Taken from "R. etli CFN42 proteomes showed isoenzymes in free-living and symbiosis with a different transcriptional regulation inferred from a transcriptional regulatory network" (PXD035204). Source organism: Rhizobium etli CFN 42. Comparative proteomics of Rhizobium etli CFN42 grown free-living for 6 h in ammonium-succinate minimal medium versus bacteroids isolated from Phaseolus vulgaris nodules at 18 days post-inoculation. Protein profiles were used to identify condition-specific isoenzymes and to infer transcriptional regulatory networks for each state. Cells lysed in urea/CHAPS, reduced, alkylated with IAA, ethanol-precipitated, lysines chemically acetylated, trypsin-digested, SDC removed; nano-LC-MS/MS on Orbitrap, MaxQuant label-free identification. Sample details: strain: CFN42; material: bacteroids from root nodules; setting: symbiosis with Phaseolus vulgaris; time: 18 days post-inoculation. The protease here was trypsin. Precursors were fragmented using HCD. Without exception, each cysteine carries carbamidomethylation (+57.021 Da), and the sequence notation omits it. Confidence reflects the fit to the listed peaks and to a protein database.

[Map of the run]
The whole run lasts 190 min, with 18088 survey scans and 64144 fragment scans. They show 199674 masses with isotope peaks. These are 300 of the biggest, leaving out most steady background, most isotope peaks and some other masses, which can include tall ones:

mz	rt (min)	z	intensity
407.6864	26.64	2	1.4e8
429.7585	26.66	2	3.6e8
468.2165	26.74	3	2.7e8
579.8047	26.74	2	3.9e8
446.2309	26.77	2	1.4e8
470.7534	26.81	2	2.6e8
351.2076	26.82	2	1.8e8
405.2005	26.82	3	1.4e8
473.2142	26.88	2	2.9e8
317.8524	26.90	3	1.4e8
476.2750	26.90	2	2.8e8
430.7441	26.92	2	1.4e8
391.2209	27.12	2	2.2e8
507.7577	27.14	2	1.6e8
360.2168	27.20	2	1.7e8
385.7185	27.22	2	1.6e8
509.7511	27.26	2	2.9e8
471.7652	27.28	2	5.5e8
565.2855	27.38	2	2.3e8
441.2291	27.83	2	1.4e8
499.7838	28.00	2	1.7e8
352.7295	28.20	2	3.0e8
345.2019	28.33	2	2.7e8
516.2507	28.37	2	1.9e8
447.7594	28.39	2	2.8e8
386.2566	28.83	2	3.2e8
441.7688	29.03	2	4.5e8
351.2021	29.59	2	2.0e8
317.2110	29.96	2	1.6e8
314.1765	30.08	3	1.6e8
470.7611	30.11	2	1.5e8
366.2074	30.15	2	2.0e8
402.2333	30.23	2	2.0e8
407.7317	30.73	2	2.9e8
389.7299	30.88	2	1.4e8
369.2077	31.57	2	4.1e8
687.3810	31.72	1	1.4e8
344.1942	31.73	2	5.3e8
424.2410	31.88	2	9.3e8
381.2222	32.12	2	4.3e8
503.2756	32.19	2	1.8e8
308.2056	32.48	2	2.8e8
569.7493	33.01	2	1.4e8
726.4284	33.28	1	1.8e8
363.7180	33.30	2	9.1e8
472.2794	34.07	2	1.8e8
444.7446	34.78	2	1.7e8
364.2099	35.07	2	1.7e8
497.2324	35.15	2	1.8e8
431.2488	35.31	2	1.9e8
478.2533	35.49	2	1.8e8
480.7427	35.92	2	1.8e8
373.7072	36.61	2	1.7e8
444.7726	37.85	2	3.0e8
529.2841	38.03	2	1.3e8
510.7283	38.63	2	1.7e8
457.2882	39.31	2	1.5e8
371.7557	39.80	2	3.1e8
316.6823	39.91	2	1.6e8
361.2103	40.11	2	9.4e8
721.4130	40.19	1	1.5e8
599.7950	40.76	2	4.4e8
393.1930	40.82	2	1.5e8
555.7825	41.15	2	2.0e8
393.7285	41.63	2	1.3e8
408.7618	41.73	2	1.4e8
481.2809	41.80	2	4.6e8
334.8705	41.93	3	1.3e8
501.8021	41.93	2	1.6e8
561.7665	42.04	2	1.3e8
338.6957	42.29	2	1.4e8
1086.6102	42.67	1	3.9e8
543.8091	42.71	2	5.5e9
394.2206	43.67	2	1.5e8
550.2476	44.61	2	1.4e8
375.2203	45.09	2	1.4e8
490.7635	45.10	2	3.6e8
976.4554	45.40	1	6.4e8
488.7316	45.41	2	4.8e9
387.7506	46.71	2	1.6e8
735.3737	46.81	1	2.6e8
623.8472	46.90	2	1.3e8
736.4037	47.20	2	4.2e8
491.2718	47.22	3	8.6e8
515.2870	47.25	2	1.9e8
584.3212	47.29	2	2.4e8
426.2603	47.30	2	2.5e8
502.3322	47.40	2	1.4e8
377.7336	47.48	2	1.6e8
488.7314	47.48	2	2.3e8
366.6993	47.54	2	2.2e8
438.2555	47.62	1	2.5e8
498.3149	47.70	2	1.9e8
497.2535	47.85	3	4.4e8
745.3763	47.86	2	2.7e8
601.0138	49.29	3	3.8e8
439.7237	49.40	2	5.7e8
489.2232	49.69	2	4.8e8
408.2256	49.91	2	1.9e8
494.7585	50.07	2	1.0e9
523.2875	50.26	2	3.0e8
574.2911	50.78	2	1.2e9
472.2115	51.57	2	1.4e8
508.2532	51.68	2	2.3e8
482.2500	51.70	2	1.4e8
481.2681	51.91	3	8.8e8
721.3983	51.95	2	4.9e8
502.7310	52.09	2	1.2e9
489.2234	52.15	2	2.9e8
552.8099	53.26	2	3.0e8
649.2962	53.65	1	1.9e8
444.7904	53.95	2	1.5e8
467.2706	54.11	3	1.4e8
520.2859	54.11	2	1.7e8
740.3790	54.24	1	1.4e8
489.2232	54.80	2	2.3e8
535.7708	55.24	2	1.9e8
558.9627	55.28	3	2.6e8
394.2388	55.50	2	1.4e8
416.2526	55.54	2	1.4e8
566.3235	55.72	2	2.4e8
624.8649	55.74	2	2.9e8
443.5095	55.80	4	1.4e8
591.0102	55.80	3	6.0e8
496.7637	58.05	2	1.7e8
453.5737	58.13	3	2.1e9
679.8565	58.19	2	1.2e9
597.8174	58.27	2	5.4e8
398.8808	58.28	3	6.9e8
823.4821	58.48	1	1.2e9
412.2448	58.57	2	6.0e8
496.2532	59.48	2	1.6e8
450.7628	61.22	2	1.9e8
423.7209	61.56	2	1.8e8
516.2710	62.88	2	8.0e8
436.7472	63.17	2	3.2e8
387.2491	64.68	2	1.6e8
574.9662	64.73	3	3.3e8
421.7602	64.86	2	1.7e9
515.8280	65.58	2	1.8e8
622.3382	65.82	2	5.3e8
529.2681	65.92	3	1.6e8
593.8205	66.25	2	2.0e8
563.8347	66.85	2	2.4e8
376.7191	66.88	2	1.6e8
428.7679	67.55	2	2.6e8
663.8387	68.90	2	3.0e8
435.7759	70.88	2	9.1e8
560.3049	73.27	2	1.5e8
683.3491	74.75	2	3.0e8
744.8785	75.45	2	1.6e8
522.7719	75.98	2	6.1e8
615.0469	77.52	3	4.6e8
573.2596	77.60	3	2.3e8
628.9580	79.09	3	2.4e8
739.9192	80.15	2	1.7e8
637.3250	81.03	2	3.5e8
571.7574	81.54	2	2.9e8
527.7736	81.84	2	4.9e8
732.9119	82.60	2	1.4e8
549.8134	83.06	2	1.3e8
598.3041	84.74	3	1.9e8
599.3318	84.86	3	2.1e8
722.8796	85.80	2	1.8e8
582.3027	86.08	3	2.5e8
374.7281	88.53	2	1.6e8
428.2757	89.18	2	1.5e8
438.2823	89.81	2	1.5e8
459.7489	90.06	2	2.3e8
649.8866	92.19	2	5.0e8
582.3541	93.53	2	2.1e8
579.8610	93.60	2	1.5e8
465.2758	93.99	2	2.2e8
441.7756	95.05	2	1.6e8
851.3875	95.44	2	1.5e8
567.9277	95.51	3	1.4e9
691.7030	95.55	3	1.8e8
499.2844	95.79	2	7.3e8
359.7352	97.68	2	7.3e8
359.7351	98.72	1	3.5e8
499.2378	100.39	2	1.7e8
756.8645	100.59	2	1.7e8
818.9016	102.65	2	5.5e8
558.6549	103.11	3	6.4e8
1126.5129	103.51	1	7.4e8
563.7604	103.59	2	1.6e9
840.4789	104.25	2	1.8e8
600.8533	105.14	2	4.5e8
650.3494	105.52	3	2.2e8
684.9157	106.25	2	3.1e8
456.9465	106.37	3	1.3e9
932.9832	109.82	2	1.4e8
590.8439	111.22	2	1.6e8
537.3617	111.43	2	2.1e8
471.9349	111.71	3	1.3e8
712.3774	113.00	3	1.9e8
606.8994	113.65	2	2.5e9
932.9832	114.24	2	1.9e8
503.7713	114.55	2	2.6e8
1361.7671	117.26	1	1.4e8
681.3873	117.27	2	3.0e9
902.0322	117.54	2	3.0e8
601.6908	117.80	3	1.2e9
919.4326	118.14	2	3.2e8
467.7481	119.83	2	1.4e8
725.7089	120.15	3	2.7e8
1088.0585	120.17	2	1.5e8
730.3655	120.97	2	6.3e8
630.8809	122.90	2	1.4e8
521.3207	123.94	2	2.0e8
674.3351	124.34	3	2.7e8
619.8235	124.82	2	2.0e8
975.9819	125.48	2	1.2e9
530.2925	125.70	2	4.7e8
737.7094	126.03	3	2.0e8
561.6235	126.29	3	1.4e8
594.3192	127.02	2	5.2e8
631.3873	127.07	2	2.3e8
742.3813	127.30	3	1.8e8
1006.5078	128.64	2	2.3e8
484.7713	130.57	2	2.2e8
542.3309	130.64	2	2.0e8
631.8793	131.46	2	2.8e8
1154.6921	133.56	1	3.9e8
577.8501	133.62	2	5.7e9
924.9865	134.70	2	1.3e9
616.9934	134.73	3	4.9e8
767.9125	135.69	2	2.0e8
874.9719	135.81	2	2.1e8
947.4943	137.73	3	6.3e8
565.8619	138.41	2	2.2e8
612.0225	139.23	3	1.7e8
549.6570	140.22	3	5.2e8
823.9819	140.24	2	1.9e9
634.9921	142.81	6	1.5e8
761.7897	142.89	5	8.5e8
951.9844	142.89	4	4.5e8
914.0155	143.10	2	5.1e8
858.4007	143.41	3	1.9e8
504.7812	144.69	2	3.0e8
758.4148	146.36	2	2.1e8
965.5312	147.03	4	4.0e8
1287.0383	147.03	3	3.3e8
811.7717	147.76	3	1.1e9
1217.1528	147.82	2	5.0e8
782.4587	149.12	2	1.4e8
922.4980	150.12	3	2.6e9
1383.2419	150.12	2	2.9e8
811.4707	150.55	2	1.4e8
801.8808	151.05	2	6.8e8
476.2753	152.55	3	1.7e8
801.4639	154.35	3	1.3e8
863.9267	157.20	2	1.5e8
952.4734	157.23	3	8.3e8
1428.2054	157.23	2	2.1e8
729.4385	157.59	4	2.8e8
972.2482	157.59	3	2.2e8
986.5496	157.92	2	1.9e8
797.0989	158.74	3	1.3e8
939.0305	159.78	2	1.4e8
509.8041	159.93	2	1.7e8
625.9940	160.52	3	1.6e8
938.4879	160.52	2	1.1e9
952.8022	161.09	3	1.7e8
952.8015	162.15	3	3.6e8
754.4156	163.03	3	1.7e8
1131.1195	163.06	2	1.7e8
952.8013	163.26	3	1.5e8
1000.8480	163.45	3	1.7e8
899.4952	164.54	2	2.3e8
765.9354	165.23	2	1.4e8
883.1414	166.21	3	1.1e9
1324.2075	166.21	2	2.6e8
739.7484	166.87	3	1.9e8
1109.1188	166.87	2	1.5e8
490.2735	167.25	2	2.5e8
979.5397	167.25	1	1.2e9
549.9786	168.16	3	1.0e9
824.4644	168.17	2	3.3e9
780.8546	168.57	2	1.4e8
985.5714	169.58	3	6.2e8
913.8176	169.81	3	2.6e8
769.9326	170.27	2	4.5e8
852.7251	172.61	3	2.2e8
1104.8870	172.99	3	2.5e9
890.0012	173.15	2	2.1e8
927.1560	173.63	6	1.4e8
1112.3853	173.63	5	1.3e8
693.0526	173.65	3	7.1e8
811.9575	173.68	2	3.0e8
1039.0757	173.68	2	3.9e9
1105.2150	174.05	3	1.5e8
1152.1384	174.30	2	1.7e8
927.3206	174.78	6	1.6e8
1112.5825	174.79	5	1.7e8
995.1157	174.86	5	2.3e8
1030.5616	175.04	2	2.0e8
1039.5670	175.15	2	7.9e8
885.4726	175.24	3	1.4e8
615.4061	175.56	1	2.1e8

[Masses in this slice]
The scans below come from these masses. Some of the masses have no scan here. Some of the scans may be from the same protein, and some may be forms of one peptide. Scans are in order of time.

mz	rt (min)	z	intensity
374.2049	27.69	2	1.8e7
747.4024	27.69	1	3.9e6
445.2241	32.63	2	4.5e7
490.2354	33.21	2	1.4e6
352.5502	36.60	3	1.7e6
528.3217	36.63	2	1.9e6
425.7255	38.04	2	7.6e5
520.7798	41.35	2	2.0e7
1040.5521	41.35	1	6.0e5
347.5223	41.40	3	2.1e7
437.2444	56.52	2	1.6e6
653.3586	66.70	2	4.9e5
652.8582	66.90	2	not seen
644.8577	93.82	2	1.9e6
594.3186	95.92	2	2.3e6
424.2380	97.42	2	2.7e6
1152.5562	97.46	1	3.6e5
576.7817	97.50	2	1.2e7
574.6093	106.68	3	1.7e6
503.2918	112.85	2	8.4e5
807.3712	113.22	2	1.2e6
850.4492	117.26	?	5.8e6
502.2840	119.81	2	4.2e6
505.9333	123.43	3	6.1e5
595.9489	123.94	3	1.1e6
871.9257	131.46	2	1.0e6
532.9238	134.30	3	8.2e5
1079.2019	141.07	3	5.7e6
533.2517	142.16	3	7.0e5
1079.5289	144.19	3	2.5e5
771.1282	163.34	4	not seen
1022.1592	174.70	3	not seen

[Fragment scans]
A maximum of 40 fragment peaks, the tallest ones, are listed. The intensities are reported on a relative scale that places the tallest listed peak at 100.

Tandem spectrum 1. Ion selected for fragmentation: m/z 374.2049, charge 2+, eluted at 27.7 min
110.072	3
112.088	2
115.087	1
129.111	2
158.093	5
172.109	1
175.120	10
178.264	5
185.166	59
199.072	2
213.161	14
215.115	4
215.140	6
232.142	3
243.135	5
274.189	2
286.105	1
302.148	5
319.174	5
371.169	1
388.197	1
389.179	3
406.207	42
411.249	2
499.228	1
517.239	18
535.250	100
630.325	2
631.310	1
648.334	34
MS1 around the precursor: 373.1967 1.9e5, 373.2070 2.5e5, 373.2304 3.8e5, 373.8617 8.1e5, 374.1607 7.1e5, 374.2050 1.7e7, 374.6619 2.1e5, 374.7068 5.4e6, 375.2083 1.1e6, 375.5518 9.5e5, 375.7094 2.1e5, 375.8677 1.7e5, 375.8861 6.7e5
First choice: VLESSGR [99%]
From: Cobaltochelatase subunit CobS (cobS-1, A0A7W6ZGC7)
Explained peaks: y5 = 535.250; a2 = 185.166; y4 = 406.207; y6 = 648.334; y5-H2O = 517.239; b2 = 213.161; y1 = 175.120; internal LE-CO = 215.140; y3-NH3 = 302.148; y1-NH3 = 158.093; internal LE = 243.135; y3 = 319.174; y2-NH3 = 215.115; y2 = 232.142; y4-NH3 = 389.179; R-NH3 immonium = 112.088; y6-H2O = 630.325; y4-H2O = 388.197; y6-NH3 = 631.310

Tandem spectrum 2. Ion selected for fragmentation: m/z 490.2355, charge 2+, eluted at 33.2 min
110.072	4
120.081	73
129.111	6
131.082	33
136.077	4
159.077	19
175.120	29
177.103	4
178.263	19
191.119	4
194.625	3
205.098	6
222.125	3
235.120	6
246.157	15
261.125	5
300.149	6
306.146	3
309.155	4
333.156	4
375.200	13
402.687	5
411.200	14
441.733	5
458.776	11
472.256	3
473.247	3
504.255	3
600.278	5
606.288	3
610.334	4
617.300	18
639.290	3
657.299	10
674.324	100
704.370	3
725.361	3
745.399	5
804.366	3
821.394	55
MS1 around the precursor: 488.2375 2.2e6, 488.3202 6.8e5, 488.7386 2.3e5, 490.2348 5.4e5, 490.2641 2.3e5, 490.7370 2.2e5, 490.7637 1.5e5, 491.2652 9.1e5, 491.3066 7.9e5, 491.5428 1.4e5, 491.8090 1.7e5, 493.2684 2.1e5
First choice: SAFGQNEAR [99%]
From: Glycerol-3-phosphate dehydrogenase (glpD, Q2K1U6)
Explained peaks: y6 = 674.324; F immonium = 120.081; y7 = 821.394; a2 = 131.082; y1 = 175.120; b2 = 159.077; y5 = 617.300; y2 = 246.157; y7 2+ = 411.200; y3 = 375.200; y6-NH3 = 657.299; internal FG = 205.098; y5-H2O 2+ = 300.149; y7-NH3 2+ = 402.687; y5-NH3 = 600.278; y5 2+ = 309.155; internal FG-CO = 177.103; internal FGQ = 333.156; b3 = 306.146; y7-NH3 = 804.366

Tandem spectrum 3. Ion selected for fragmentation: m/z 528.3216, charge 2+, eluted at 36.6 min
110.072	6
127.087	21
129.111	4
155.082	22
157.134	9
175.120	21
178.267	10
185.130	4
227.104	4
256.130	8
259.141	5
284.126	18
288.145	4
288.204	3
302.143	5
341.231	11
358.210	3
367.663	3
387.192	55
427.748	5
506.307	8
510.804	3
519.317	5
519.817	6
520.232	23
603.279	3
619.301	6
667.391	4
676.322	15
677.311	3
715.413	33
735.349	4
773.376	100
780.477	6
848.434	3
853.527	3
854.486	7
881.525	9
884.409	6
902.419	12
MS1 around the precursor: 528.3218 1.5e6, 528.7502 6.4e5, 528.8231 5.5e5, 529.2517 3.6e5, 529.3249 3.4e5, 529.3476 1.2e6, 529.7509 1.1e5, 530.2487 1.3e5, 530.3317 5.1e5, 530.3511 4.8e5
First choice: AIRPQTITR [99%]
From: Insertion sequence transposase protein (RHE_CH00777, Q8KI12)
Explained peaks: y6 = 715.413; y1 = 175.120; b3 = 341.231; b8 = 881.525; a2 = 157.134; y7-NH3 = 854.486; precursor-H2O 2+ M+1 = 519.817; b7 = 780.477; y2-NH3 = 259.141; y7-NH3 2+ = 427.748; precursor-H2O 2+ = 519.317; b6 = 667.391; b2 = 185.130; a8 = 853.527; y6 2+ = 358.210

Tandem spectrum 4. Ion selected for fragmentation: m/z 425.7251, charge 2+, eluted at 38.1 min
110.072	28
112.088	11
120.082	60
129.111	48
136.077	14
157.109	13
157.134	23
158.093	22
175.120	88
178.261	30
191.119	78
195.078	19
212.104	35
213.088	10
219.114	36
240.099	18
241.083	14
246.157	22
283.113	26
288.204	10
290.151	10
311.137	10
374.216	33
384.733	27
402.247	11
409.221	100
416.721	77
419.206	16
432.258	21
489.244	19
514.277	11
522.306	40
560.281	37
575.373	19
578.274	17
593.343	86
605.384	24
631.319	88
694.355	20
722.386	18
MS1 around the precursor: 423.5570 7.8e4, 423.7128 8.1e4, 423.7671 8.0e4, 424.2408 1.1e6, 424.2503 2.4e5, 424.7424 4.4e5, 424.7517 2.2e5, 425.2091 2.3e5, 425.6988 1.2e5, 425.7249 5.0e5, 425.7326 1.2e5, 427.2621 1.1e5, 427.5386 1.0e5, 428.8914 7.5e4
First choice: QEAIYAR [99%]
From: Insertion sequence transposase protein (RHE_CH00777, Q8KI12)
Explained peaks: y3 = 409.221; y1 = 175.120; y5 = 593.343; precursor-H2O 2+ = 416.721; y4 = 522.306; y1-NH3 = 158.093; y2 = 246.157; b2-H2O = 240.099; y6 = 722.386; b2-NH3 = 241.083; Y immonium = 136.077; y1-H2O = 157.109; R-NH3 immonium = 112.088; b3-H2O = 311.137

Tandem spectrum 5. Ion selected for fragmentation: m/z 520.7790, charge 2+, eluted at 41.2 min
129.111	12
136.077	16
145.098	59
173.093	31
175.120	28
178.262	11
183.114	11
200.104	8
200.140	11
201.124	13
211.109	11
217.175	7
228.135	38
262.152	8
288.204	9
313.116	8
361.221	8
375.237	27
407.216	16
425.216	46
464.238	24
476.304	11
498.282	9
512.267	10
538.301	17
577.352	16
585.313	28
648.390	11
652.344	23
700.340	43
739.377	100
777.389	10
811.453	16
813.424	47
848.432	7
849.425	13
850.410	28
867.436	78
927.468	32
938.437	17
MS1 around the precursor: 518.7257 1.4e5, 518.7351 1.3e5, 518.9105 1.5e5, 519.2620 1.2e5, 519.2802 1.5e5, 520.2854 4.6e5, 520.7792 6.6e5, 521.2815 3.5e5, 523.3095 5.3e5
First choice: INLDSHVSR [99%]
From: Cobaltochelatase subunit CobS (cobS-1, A0A7W6ZGC7)
Explained peaks: y7 = 813.424; y6 = 700.340; b2 = 228.135; y8 = 927.468; y1 = 175.120; y5 = 585.313; y8 2+ = 464.238; y7 2+ = 407.216; a2 = 200.140; b2-NH3 = 211.109; precursor-NH3 2+ = 512.267; y4 = 498.282; y2 = 262.152; y3 = 361.221; b8-H2O = 848.432

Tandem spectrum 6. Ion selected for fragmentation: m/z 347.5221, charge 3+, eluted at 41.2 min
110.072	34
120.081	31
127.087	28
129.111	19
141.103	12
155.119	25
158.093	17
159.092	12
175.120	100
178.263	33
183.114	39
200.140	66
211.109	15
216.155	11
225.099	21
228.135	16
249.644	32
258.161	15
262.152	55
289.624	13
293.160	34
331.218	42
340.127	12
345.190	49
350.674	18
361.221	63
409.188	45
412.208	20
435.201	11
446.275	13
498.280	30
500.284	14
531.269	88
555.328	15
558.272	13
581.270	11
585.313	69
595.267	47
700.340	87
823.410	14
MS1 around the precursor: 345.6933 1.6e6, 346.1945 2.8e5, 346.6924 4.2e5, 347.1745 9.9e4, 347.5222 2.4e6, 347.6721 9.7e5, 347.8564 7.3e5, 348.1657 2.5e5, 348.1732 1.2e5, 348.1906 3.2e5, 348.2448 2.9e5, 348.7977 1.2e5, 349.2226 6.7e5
The same neutral mass as scan 5, in a different charge state and at about the same time. The peaks in common include that scan's b2, y1, y2, y3, y4, y5 and y6.
First choice: INLDSHVSR [99%]
From: Cobaltochelatase subunit CobS (cobS-1, A0A7W6ZGC7)
Explained peaks: y1 = 175.120; y6 = 700.340; y5 = 585.313; a2 = 200.140; y3 = 361.221; y2 = 262.152; H immonium = 110.072; y5 2+ = 293.160; y4 2+ = 249.644; y4 = 498.280; internal SH = 225.099; y6 2+ = 350.674; y1-NH3 = 158.093; b2 = 228.135; b2-NH3 = 211.109; internal DSH = 340.127

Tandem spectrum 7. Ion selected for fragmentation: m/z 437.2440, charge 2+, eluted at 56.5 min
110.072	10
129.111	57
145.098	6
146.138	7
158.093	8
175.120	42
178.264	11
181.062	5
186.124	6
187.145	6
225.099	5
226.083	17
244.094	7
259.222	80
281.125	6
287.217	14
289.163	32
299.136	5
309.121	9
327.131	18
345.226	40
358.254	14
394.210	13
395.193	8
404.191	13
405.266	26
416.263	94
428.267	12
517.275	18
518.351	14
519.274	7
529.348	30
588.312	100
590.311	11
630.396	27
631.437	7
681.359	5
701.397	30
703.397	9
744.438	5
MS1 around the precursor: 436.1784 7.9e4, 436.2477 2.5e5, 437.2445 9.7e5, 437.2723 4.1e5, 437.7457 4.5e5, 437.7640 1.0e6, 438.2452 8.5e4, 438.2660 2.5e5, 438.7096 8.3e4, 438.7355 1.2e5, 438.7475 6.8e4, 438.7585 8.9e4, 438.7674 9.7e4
First choice: ENTLAGLR [99%]
From: Two-component response regulator protein (RHE_CH02667, Q2K6U8)
Explained peaks: y4 = 416.263; y1 = 175.120; y3 = 345.226; y5 = 529.348; y6 = 630.396; b3-H2O = 327.131; b2-H2O = 226.083; y1-NH3 = 158.093; b2 = 244.094; b7-H2O = 681.359; y7 = 744.438

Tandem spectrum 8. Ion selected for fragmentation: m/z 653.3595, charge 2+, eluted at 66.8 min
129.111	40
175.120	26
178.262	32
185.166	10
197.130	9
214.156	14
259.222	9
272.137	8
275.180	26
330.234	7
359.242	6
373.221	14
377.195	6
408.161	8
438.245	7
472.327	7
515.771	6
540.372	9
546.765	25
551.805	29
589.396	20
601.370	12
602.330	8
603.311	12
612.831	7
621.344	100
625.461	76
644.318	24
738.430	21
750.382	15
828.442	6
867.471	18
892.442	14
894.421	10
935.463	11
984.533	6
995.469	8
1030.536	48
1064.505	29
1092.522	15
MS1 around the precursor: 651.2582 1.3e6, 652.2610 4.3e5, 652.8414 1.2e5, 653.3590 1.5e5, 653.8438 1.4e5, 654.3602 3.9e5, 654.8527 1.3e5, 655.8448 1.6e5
First choice: unknown

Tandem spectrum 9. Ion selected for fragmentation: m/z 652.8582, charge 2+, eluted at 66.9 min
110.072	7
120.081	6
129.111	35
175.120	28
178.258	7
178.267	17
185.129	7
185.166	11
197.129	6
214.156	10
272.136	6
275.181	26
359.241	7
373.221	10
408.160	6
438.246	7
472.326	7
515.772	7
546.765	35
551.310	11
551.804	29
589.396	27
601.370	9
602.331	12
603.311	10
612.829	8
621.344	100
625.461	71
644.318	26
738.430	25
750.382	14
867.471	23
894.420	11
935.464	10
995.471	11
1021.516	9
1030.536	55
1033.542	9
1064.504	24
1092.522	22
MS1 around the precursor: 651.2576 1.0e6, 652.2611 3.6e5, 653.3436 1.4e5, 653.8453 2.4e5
First choice: LAVTAM(+15.99)QTIGQR [90%]
From: Denitrification transcriptional regulator protein, CRP family (nnrR, Q2JYC0)
Explained peaks: y1 = 175.120; b6 = 603.311; y9 = 1021.516; b2 = 185.129
Likely also present: QIEGQFTEPTR (2+), giving y3 = 373.221; y6 = 750.382; y8 = 935.464; y9 = 1064.504

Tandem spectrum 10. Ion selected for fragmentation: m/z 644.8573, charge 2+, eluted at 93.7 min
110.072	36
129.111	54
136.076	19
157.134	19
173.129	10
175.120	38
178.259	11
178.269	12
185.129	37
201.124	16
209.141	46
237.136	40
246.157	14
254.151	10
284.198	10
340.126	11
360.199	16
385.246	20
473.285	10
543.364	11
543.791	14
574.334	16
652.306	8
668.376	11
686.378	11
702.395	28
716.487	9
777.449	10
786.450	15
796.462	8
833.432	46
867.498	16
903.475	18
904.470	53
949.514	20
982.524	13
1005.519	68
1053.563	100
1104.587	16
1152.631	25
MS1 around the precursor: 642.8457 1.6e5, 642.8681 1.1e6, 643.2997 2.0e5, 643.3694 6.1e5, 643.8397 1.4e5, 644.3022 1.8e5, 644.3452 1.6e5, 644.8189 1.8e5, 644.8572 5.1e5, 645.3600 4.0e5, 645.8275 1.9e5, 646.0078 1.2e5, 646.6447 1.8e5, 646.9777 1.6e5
Compared with scan 9, the neutral mass is about 16.00 Da lighter. The peaks in common include scan 9's b2 and y1. Shifted by that mass: that scan's y9 to 1005.519.
First choice: LAVTAMQTIGQR [99%]
From: Denitrification transcriptional regulator protein, CRP family (nnrR, Q2JYC0)
Explained peaks: y9 = 1005.519; y8 = 904.470; y7 = 833.432; y1 = 175.120; b2 = 185.129; y6 = 702.395; b4 = 385.246; a2 = 157.134; internal VT = 201.124; y5 = 574.334; y3 = 360.199; y10 = 1104.587; y10-H2O 2+ = 543.791; b3 = 284.198; internal VT-CO = 173.129; y4 = 473.285

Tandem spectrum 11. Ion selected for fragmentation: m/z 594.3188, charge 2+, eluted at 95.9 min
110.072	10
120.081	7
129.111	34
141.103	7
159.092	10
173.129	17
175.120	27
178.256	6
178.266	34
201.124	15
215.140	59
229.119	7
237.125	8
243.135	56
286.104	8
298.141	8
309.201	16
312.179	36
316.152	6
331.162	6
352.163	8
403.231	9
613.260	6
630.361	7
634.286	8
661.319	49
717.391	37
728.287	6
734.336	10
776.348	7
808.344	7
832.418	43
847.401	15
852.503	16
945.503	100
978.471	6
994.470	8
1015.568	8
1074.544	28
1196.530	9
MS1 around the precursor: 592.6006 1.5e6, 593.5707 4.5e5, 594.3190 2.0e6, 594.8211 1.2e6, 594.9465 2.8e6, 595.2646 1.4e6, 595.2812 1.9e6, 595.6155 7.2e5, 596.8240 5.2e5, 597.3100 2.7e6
First choice: IELDSNIVER [99%]
From: Insertion sequence transposase protein (RHE_CH00777, Q8KI12)
Explained peaks: y8 = 945.503; a2 = 215.140; b2 = 243.135; y7 = 832.418; y6 = 717.391; y9 = 1074.544; y1 = 175.120; y3 = 403.231; y5 = 630.361; internal LD = 229.119
Likely also present: LSDTVASDFWPHDHR (3+), giving b2 = 201.124; y2 = 312.179; b3 = 316.152; y5 = 661.319; y6 = 847.401; y7 = 994.470; y9 = 1196.530

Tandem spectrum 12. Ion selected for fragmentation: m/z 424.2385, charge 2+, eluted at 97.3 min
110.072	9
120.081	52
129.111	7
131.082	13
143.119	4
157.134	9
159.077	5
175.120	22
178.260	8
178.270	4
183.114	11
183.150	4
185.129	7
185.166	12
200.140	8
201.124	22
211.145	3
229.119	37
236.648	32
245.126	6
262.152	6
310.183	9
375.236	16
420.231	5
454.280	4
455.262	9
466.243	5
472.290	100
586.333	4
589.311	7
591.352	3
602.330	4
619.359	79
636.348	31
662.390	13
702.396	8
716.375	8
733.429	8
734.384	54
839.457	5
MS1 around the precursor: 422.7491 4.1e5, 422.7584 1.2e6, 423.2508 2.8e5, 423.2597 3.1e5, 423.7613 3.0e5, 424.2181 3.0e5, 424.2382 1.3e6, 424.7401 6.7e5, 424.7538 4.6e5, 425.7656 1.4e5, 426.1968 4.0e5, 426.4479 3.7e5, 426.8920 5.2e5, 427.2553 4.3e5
First choice: IDFPISR [99%]
From: Denitrification transcriptional regulator protein, CRP family (nnrR, Q2JYC0)
Explained peaks: y4 = 472.290; y5 = 619.359; y6 = 734.384; F immonium = 120.081; b2 = 229.119; y4 2+ = 236.648; a2 = 201.124; y1 = 175.120; y3 = 375.236; y4-NH3 = 455.262; y5 2+ = 310.183; y6-H2O = 716.375; y2 = 262.152; y2-NH3 = 245.126; internal PI-CO = 183.150; y5-NH3 = 602.330; y4-H2O = 454.280; internal PI = 211.145

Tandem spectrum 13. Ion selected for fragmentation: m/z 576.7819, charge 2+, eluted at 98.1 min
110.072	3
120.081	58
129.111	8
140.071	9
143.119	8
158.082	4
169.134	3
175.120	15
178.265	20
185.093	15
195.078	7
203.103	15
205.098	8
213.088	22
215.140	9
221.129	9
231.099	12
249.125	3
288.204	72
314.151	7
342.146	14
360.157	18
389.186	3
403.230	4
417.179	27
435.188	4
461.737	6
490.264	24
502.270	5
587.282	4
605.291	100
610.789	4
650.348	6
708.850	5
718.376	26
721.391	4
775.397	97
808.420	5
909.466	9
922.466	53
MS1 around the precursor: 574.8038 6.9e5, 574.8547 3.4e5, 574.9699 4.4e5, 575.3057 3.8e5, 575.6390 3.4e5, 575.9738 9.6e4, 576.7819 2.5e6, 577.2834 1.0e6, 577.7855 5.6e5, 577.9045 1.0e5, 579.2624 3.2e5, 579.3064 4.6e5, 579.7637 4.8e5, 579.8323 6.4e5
First choice: ETFGIDSDIR [99%]
From: Cobaltochelatase subunit CobS (cobS-1, A0A7W6ZGC7)
Explained peaks: y5 = 605.291; y7 = 775.397; y2 = 288.204; F immonium = 120.081; y8 = 922.466; b4-H2O = 417.179; y6 = 718.376; y4 = 490.264; b2-H2O = 213.088; b3-H2O = 360.157; y1 = 175.120; a2 = 203.103; b2 = 231.099; internal TF-CO = 221.129; internal FG = 205.098; y8 2+ = 461.737; y3 = 403.230; b4 = 435.188; y5-H2O = 587.282; internal TF = 249.125

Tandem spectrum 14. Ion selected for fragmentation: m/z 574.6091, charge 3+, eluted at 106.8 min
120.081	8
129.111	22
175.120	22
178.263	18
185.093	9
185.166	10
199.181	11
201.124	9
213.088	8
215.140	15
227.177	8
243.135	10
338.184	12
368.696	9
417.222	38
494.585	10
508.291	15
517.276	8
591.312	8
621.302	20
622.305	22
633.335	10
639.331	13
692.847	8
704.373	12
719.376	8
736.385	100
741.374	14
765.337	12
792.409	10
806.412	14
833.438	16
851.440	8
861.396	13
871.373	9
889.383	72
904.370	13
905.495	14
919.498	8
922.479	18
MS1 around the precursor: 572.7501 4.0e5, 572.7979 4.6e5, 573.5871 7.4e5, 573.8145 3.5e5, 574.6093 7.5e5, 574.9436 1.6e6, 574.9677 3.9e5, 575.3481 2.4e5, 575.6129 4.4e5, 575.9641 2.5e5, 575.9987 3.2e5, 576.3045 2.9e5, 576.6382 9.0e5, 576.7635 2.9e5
First choice: DDRPFGGSGPPMVAYR [90%]
From: Insertion sequence transposase protein (RHE_CH00777, Q8KI12)
Explained peaks: y6 = 736.385; b9 = 889.383; y7 2+ = 417.222; y5-NH3 = 622.305; y1 = 175.120; y7 = 833.438; y4 = 508.291; y5 = 639.331; y2 = 338.184; b9-H2O = 871.373; y6 2+ = 368.696; F immonium = 120.081

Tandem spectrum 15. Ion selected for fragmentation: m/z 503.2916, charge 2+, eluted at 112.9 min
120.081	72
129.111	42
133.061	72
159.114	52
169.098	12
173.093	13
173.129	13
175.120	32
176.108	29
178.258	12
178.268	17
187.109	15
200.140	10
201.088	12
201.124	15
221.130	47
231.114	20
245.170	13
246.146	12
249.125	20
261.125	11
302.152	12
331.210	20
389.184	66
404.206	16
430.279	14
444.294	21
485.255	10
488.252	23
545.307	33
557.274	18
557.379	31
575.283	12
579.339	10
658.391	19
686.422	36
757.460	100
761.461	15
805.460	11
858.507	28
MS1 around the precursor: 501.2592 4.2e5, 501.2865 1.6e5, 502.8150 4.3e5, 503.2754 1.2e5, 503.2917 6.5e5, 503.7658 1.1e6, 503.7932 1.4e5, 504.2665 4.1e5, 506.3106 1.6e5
First choice: FTAELLGVR [99%]
From: Hydrolase protein (RHE_CH01980, Q2K8S1)
Explained peaks: y7 = 757.460; F immonium = 120.081; a2 = 221.130; y6 = 686.422; y1 = 175.120; y5 = 557.379; y8 = 858.507; y4 = 444.294; b2 = 249.125; b2-H2O = 231.114; y3 = 331.210; internal TA = 173.093; internal AE = 201.088; b3-H2O = 302.152

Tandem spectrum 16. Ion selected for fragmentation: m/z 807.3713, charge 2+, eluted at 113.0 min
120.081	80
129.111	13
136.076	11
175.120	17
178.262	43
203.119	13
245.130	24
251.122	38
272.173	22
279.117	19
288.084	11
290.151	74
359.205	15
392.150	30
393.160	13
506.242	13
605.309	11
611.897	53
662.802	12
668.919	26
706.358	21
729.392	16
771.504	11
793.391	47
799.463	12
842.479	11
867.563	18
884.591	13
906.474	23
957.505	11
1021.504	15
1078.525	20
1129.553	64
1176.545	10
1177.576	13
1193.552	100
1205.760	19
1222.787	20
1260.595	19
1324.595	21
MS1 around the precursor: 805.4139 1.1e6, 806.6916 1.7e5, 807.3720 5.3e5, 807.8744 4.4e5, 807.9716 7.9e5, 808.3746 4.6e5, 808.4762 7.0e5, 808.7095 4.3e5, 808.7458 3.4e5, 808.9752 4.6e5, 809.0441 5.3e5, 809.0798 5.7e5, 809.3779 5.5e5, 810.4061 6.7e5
First choice: AAFMN(+0.98)GDLSTVM(+15.99)SPR [99%]
From: Cobaltochelatase subunit CobS (cobS-1, A0A7W6ZGC7)
Explained peaks: y11 = 1193.552; F immonium = 120.081; b3 = 290.151; y11-CH4SO = 1129.553; y7 = 793.391; internal FM-CO = 251.122; y8 = 906.474; y2 = 272.173; y12 = 1324.595; y6 = 706.358; y10 = 1078.525; internal FM = 279.117; y12-CH4SO = 1260.595; y1 = 175.120; y7-CH4SO = 729.392; y3 = 359.205; y9 = 1021.504; y4 = 506.242; y12 2+ = 662.802; y9-CH4SO = 957.505; y8-CH4SO = 842.479; internal N(+0.98)GD = 288.084; y5 = 605.309

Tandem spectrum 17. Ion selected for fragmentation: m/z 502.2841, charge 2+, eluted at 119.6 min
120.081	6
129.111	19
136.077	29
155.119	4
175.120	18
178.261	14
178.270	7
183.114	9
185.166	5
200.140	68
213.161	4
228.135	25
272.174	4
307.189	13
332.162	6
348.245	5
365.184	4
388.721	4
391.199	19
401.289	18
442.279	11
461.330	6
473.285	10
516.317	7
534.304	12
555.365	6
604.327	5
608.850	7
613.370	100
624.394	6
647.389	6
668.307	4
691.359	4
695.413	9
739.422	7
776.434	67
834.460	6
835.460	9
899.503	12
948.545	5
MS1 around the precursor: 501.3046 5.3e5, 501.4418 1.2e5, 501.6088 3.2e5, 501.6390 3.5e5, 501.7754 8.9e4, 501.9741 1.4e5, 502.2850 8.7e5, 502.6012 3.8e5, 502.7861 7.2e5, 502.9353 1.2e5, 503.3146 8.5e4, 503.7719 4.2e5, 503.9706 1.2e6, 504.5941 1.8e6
First choice: NLYPDLLR [99%]
From: Alpha-galactosidase (Melibiase) protein (agaL2, Q2K086)
Explained peaks: y5 = 613.370; a2 = 200.140; y6 = 776.434; Y immonium = 136.077; b2 = 228.135; b3 = 391.199; y1 = 175.120; y3 = 401.289; y5 2+ = 307.189; y4 = 516.317; y6 2+ = 388.721

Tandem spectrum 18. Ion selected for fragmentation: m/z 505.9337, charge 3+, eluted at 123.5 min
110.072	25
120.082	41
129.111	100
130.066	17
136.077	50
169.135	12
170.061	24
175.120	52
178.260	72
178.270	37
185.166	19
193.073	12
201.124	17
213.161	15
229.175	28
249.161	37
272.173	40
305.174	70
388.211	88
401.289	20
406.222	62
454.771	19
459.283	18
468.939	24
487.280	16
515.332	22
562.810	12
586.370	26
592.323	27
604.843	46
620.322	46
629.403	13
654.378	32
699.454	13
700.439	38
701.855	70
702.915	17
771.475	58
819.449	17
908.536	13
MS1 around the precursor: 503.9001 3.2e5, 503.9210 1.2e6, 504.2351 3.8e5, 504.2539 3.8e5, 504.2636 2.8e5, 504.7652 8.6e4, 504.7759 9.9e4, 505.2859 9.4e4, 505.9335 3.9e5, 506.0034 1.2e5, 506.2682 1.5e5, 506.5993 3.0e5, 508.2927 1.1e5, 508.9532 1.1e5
First choice: IYDDTHAALDLLR [99%]
From: Hydrolase protein (RHE_CH01980, Q2K8S1)
Explained peaks: y12 2+ = 701.855; y7 = 771.475; y1 = 175.120; Y immonium = 136.077; y11 2+ = 620.322; y6 = 700.439; a2 = 249.161; H immonium = 110.072; y3 = 401.289; y8 2+ = 454.771; y5 = 629.403; y8 = 908.536; y10 2+ = 562.810

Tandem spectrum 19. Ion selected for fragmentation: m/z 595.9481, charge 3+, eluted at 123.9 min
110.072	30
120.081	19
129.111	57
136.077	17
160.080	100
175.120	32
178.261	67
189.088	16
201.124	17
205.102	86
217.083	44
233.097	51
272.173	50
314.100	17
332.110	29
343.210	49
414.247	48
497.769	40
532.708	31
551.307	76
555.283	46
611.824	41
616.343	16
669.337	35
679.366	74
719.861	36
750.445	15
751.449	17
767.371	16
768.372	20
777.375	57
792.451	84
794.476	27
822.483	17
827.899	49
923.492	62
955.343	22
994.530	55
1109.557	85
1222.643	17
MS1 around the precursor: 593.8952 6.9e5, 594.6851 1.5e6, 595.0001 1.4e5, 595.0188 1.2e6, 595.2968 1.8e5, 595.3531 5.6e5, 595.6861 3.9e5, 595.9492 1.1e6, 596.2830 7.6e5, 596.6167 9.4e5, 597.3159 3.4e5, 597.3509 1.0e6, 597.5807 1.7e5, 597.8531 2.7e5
First choice: MTDTDLDAMLQHAAPR [99%]
From: Denitrification transcriptional regulator protein, CRP family (nnrR, Q2JYC0)
Explained peaks: a2 = 205.102; y10 = 1109.557; y7 = 792.451; y5 = 551.307; y6 = 679.366; y8 = 923.492; y14 2+ = 777.375; y9 = 994.530; b2 = 233.097; y2 = 272.173; y15 2+ = 827.899; y3 = 343.210; y4 = 414.247; y10 2+ = 555.283; internal TD = 217.083; y11 2+ = 611.824; y9 2+ = 497.769; y13 2+ = 719.861; y12 2+ = 669.337; y1 = 175.120; H immonium = 110.072; internal DTD = 332.110; y14-H2O 2+ = 768.372; y11 = 1222.643; internal DTD-H2O = 314.100; internal TD-CO = 189.088

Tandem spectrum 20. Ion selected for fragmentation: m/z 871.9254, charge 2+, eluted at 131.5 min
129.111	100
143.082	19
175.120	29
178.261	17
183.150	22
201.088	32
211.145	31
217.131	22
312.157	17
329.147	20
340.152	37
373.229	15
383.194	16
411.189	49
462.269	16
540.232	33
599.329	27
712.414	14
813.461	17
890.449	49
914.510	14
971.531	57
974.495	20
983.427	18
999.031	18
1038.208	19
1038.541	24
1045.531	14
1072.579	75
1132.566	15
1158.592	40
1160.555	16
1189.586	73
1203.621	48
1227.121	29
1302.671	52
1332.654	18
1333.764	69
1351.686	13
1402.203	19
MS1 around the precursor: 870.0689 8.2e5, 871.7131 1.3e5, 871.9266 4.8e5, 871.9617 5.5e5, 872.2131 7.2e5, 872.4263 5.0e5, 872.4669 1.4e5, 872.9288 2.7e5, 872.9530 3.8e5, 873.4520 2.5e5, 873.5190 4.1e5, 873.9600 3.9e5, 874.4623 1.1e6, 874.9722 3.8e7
First choice: (-17.03)-QDIAEMTGTTLHTVSR [99%]
From: Denitrification transcriptional regulator protein, CRP family (nnrR, Q2JYC0)
Explained peaks: y10 = 1072.579; y9 = 971.531; b4 = 411.189; y11 = 1203.621; b3 = 340.152; b5 = 540.232; y1 = 175.120; y5 = 599.329; y12 = 1332.654; y7 = 813.461; a3 = 312.157; y4 = 462.269; a4 = 383.194; y6 = 712.414; y8 = 914.510

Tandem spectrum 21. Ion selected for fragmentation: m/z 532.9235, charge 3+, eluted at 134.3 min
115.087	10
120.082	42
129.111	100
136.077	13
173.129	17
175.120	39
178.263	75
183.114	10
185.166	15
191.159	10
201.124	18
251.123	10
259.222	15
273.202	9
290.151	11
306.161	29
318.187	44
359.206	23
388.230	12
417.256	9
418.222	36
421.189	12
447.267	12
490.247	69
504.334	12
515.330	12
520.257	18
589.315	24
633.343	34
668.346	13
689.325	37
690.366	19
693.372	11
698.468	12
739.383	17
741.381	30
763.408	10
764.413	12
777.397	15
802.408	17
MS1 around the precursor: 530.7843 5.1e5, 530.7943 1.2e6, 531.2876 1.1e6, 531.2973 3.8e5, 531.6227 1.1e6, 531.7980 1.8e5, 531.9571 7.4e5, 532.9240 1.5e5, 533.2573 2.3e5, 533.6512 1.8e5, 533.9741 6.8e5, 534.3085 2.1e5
Compared with scan 16, this peptide measures about 16.98 Da lighter. Shared peaks include scan 16's b3, y1 and y3.
First choice: AAFMNGDLSTVMSPR [99%]
From: Cobaltochelatase subunit CobS (cobS-1, A0A7W6ZGC7)
Explained peaks: y4 = 490.247; F immonium = 120.082; y1 = 175.120; y5 = 589.315; y3 = 359.206; y6 = 690.366; y7 = 777.397; b4 = 421.189; b3 = 290.151; a2 = 115.087

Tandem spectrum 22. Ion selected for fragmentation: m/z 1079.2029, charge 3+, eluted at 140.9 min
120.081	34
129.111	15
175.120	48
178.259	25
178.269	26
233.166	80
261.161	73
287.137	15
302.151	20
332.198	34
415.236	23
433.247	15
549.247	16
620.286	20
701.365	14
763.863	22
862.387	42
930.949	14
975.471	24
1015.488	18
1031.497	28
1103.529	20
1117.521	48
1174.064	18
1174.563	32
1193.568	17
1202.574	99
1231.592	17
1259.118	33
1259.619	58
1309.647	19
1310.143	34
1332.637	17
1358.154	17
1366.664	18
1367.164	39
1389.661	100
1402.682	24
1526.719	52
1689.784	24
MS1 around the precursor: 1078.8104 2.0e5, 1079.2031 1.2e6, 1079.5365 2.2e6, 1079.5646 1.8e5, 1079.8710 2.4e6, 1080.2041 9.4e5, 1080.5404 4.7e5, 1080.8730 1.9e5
First choice: LFATANTIGLGDTTGLYHGTQQINQAQMDR [99%]
From: Cobaltochelatase subunit CobS (cobS-1, A0A7W6ZGC7)
Explained peaks: y12 = 1389.661; y22 2+ = 1202.574; a2 = 233.166; b2 = 261.161; y23 2+ M+1 = 1259.619; y13 = 1526.719; y20 2+ = 1117.521; y1 = 175.120; y7 = 862.387; y25 2+ M+1 = 1367.164; F immonium = 120.081; b3 = 332.198; y24 2+ M+1 = 1310.143; y23 2+ = 1259.118; y21 2+ M+1 = 1174.563; y18 2+ = 1031.497; y14 = 1689.784; y8 = 975.471; b4-H2O = 415.236; y13 2+ = 763.863; y5 = 620.286; y9 = 1103.529; y24 2+ = 1309.647; y25 2+ = 1366.664; y21 2+ = 1174.064; y22-H2O 2+ = 1193.568; y11 = 1332.637; y10 = 1231.592; y25-NH3 2+ = 1358.154; y4 = 549.247; b4 = 433.247; internal TAN = 287.137; b7-H2O = 701.365

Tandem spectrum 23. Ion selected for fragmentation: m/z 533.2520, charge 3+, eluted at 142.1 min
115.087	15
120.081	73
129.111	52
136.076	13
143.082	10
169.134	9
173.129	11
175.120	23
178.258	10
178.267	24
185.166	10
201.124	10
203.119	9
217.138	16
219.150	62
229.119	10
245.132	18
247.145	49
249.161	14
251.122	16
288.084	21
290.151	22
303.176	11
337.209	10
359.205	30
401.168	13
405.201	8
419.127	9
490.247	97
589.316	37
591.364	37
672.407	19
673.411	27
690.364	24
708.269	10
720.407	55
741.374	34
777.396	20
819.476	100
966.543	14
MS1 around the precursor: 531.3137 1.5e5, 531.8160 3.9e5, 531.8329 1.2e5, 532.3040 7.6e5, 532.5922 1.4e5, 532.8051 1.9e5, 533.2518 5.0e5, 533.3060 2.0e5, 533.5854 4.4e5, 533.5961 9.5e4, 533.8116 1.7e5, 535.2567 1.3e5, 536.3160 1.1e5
Relative to scan 21, the neutral mass is about 0.99 Da heavier. Shared peaks include that scan's b3, y1, y3, y4, y5, y6 and y7.
First choice: AAFMN(+0.98)GDLSTVMSPR [95%]
From: Cobaltochelatase subunit CobS (cobS-1, A0A7W6ZGC7)
Explained peaks: y4 = 490.247; F immonium = 120.081; y5 = 589.316; y3 = 359.205; y6 = 690.364; y1 = 175.120; b3 = 290.151; internal N(+0.98)GD = 288.084; y7 = 777.396; a2 = 115.087; internal N(+0.98)GDL = 401.168; b7 = 708.269; b2 = 143.082; internal MN(+0.98)GD = 419.127

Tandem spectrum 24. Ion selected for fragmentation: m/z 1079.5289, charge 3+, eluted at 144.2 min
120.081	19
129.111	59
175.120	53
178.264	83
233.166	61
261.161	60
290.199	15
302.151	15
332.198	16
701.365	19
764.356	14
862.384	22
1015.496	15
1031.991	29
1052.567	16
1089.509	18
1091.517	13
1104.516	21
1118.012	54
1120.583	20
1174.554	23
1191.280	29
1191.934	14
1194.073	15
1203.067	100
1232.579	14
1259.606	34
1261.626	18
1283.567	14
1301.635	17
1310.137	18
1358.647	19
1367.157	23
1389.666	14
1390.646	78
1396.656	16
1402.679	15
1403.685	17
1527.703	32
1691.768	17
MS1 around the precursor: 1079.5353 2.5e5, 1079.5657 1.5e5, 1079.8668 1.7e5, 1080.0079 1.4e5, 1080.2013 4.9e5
Relative to scan 22, this peptide measures about 0.98 Da heavier. Recurring here: that scan's b2, b3, y1 and y7. Moved by the same mass, divided by the ion's charge: that scan's y9 to 1104.516, y10 to 1232.579, y12 to 1390.646, y13 to 1527.703, y13 2+ to 764.356.
First choice: LFATANTIGLGDTTGLYHGTQQ(+0.98)INQAQMDR [90%]
From: Cobaltochelatase subunit CobS (cobS-1, A0A7W6ZGC7)
Explained peaks: y22 2+ = 1203.067; y12 = 1390.646; a2 = 233.166; b2 = 261.161; y20 2+ = 1118.012; y1 = 175.120; y23 2+ = 1259.606; y13 = 1527.703; y18 2+ = 1031.991; y21 2+ = 1174.554; y25 2+ = 1367.157; y7 = 862.384; y9 = 1104.516; y25-NH3 2+ = 1358.647; b7-H2O = 701.365; F immonium = 120.081; y19 2+ = 1089.509; y24 2+ = 1310.137; b3 = 332.198; y22-H2O 2+ = 1194.073; y26 2+ = 1402.679; y13 2+ = 764.356; y10 = 1232.579

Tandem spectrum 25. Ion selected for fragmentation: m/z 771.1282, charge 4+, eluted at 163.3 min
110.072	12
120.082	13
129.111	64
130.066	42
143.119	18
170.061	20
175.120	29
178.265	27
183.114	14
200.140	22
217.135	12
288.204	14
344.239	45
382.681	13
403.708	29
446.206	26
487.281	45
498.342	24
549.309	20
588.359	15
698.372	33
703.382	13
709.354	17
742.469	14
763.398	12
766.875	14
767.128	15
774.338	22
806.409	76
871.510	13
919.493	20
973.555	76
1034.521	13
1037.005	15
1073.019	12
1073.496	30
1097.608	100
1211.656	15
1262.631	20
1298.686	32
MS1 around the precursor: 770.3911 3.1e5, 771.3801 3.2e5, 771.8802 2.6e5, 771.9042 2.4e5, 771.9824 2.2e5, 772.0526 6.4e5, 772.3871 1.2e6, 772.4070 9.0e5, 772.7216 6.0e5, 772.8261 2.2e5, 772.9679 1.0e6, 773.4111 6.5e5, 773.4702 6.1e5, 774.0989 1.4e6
First choice: QVGLCHSVQGTAMELAHDLDIPYEEIR [90%]
From: Alpha-galactosidase (Melibiase) protein (agaL2, Q2K086)
Explained peaks: y6 = 806.409; b20-NH3 2+ = 1073.496; y6 2+ = 403.708; y1 = 175.120; a2 = 200.140; y7 = 919.493; y10 = 1262.631; y5 = 709.354; precursor-NH3 4+ M+1 = 767.128; y18 2+ = 1037.005; precursor-NH3 4+ = 766.875; y2 = 288.204; y8 = 1034.521; b7-H2O 2+ = 382.681; H immonium = 110.072

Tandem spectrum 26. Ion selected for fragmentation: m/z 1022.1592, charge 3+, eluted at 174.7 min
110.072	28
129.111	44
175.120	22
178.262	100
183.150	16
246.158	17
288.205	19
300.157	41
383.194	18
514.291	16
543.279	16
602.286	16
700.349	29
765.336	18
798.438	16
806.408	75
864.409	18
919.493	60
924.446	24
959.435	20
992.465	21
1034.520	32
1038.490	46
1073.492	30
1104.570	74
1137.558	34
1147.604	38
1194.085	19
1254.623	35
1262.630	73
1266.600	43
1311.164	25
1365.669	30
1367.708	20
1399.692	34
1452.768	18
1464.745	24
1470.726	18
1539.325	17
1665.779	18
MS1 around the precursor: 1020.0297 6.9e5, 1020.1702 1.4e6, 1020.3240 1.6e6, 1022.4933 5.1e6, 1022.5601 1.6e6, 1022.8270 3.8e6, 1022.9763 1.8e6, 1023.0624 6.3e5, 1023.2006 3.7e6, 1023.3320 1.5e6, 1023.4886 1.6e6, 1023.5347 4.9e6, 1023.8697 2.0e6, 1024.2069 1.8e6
Compared with scan 25, this peptide measures about 17.03 Da lighter. Shared peaks include scan 25's y1, y2, y6, y7, y8 and y10.
First choice: (-17.03)-QVGLCHSVQGTAMELAHDLDIPYEEIR [99%]
From: Alpha-galactosidase (Melibiase) protein (agaL2, Q2K086)
Explained peaks: y6 = 806.408; y10 = 1262.630; y7 = 919.493; y9 = 1147.604; y11 = 1399.692; y8 = 1034.520; b20 2+ = 1073.492; y11 2+ = 700.349; H immonium = 110.072; y1 = 175.120; b9 = 992.465; b18 2+ = 959.435; y2 = 288.205; y21 2+ = 1194.085; y12 = 1470.726; b8 = 864.409; b7 = 765.336; b16 = 1665.779; b12-H2O 2+ = 602.286

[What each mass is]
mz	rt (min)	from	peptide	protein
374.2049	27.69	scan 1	VLESSGR	cobS-1
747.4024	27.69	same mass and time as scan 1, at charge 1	VLESSGR	cobS-1
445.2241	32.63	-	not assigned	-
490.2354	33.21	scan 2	SAFGQNEAR	glpD
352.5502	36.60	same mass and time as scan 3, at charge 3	AIRPQTITR	Insertion sequence transposase protein (Q8KI12)
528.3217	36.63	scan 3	AIRPQTITR	Insertion sequence transposase protein (Q8KI12)
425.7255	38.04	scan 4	QEAIYAR	Insertion sequence transposase protein (Q8KI12)
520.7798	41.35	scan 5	INLDSHVSR	cobS-1
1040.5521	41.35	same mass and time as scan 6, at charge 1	INLDSHVSR	cobS-1
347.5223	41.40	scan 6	INLDSHVSR	cobS-1
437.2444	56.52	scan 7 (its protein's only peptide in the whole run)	ENTLAGLR	Two-component response regulator protein (Q2K6U8) (rests on one peptide)
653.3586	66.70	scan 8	not assigned	-
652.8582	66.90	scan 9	LAVTAM(+15.99)QTIGQR	nnrR
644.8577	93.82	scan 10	LAVTAMQTIGQR	nnrR
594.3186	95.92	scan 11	IELDSNIVER	Insertion sequence transposase protein (Q8KI12)
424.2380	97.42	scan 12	IDFPISR	nnrR
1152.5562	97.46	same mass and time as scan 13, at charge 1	ETFGIDSDIR	cobS-1
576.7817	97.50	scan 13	ETFGIDSDIR	cobS-1
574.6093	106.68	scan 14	DDRPFGGSGPPMVAYR	Insertion sequence transposase protein (Q8KI12)
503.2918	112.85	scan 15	FTAELLGVR	Hydrolase protein (Q2K8S1)
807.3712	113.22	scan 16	AAFMN(+0.98)GDLSTVM(+15.99)SPR	cobS-1
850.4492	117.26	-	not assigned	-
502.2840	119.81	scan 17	NLYPDLLR	agaL2
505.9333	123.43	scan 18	IYDDTHAALDLLR	Hydrolase protein (Q2K8S1)
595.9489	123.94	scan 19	MTDTDLDAMLQHAAPR	nnrR
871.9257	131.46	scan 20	(-17.03)-QDIAEMTGTTLHTVSR	nnrR
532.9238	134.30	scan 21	AAFMNGDLSTVMSPR	cobS-1
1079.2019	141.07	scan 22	LFATANTIGLGDTTGLYHGTQQINQAQMDR	cobS-1
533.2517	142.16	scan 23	AAFMN(+0.98)GDLSTVMSPR	cobS-1
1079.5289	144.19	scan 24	LFATANTIGLGDTTGLYHGTQQ(+0.98)INQAQMDR	cobS-1
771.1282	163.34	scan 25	QVGLCHSVQGTAMELAHDLDIPYEEIR	agaL2
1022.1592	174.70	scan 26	(-17.03)-QVGLCHSVQGTAMELAHDLDIPYEEIR	agaL2

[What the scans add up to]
- Scans 1, 5, 6, 13, 16, 21, 22, 23 and 24: 5 peptides of Cobaltochelatase subunit CobS (cobS-1, A0A7W6ZGC7). These scans cover residues 20-29, 95-103, 157-163, 181-210 and 258-272 of its 330 residues.
- Scans 3, 4, 11 and 14: 4 peptides of Insertion sequence transposase protein (RHE_CH00777, Q8KI12). These scans cover residues 216-222, 288-303 and 450-468 of its 530 residues.
- Scans 9, 10, 12, 19 and 20: 4 peptides of Denitrification transcriptional regulator protein, CRP family (nnrR, Q2JYC0). These scans cover residues 10-25, 115-126 and 167-189 of its 224 residues.
- Scans 15 and 18: 2 peptides of Hydrolase protein (RHE_CH01980, Q2K8S1). These scans cover residues 96-108 and 158-166 of its 237 residues.
- Scans 17, 25 and 26: 2 peptides of Alpha-galactosidase (Melibiase) protein (agaL2, Q2K086). These scans cover residues 169-195 and 221-228 of its 456 residues.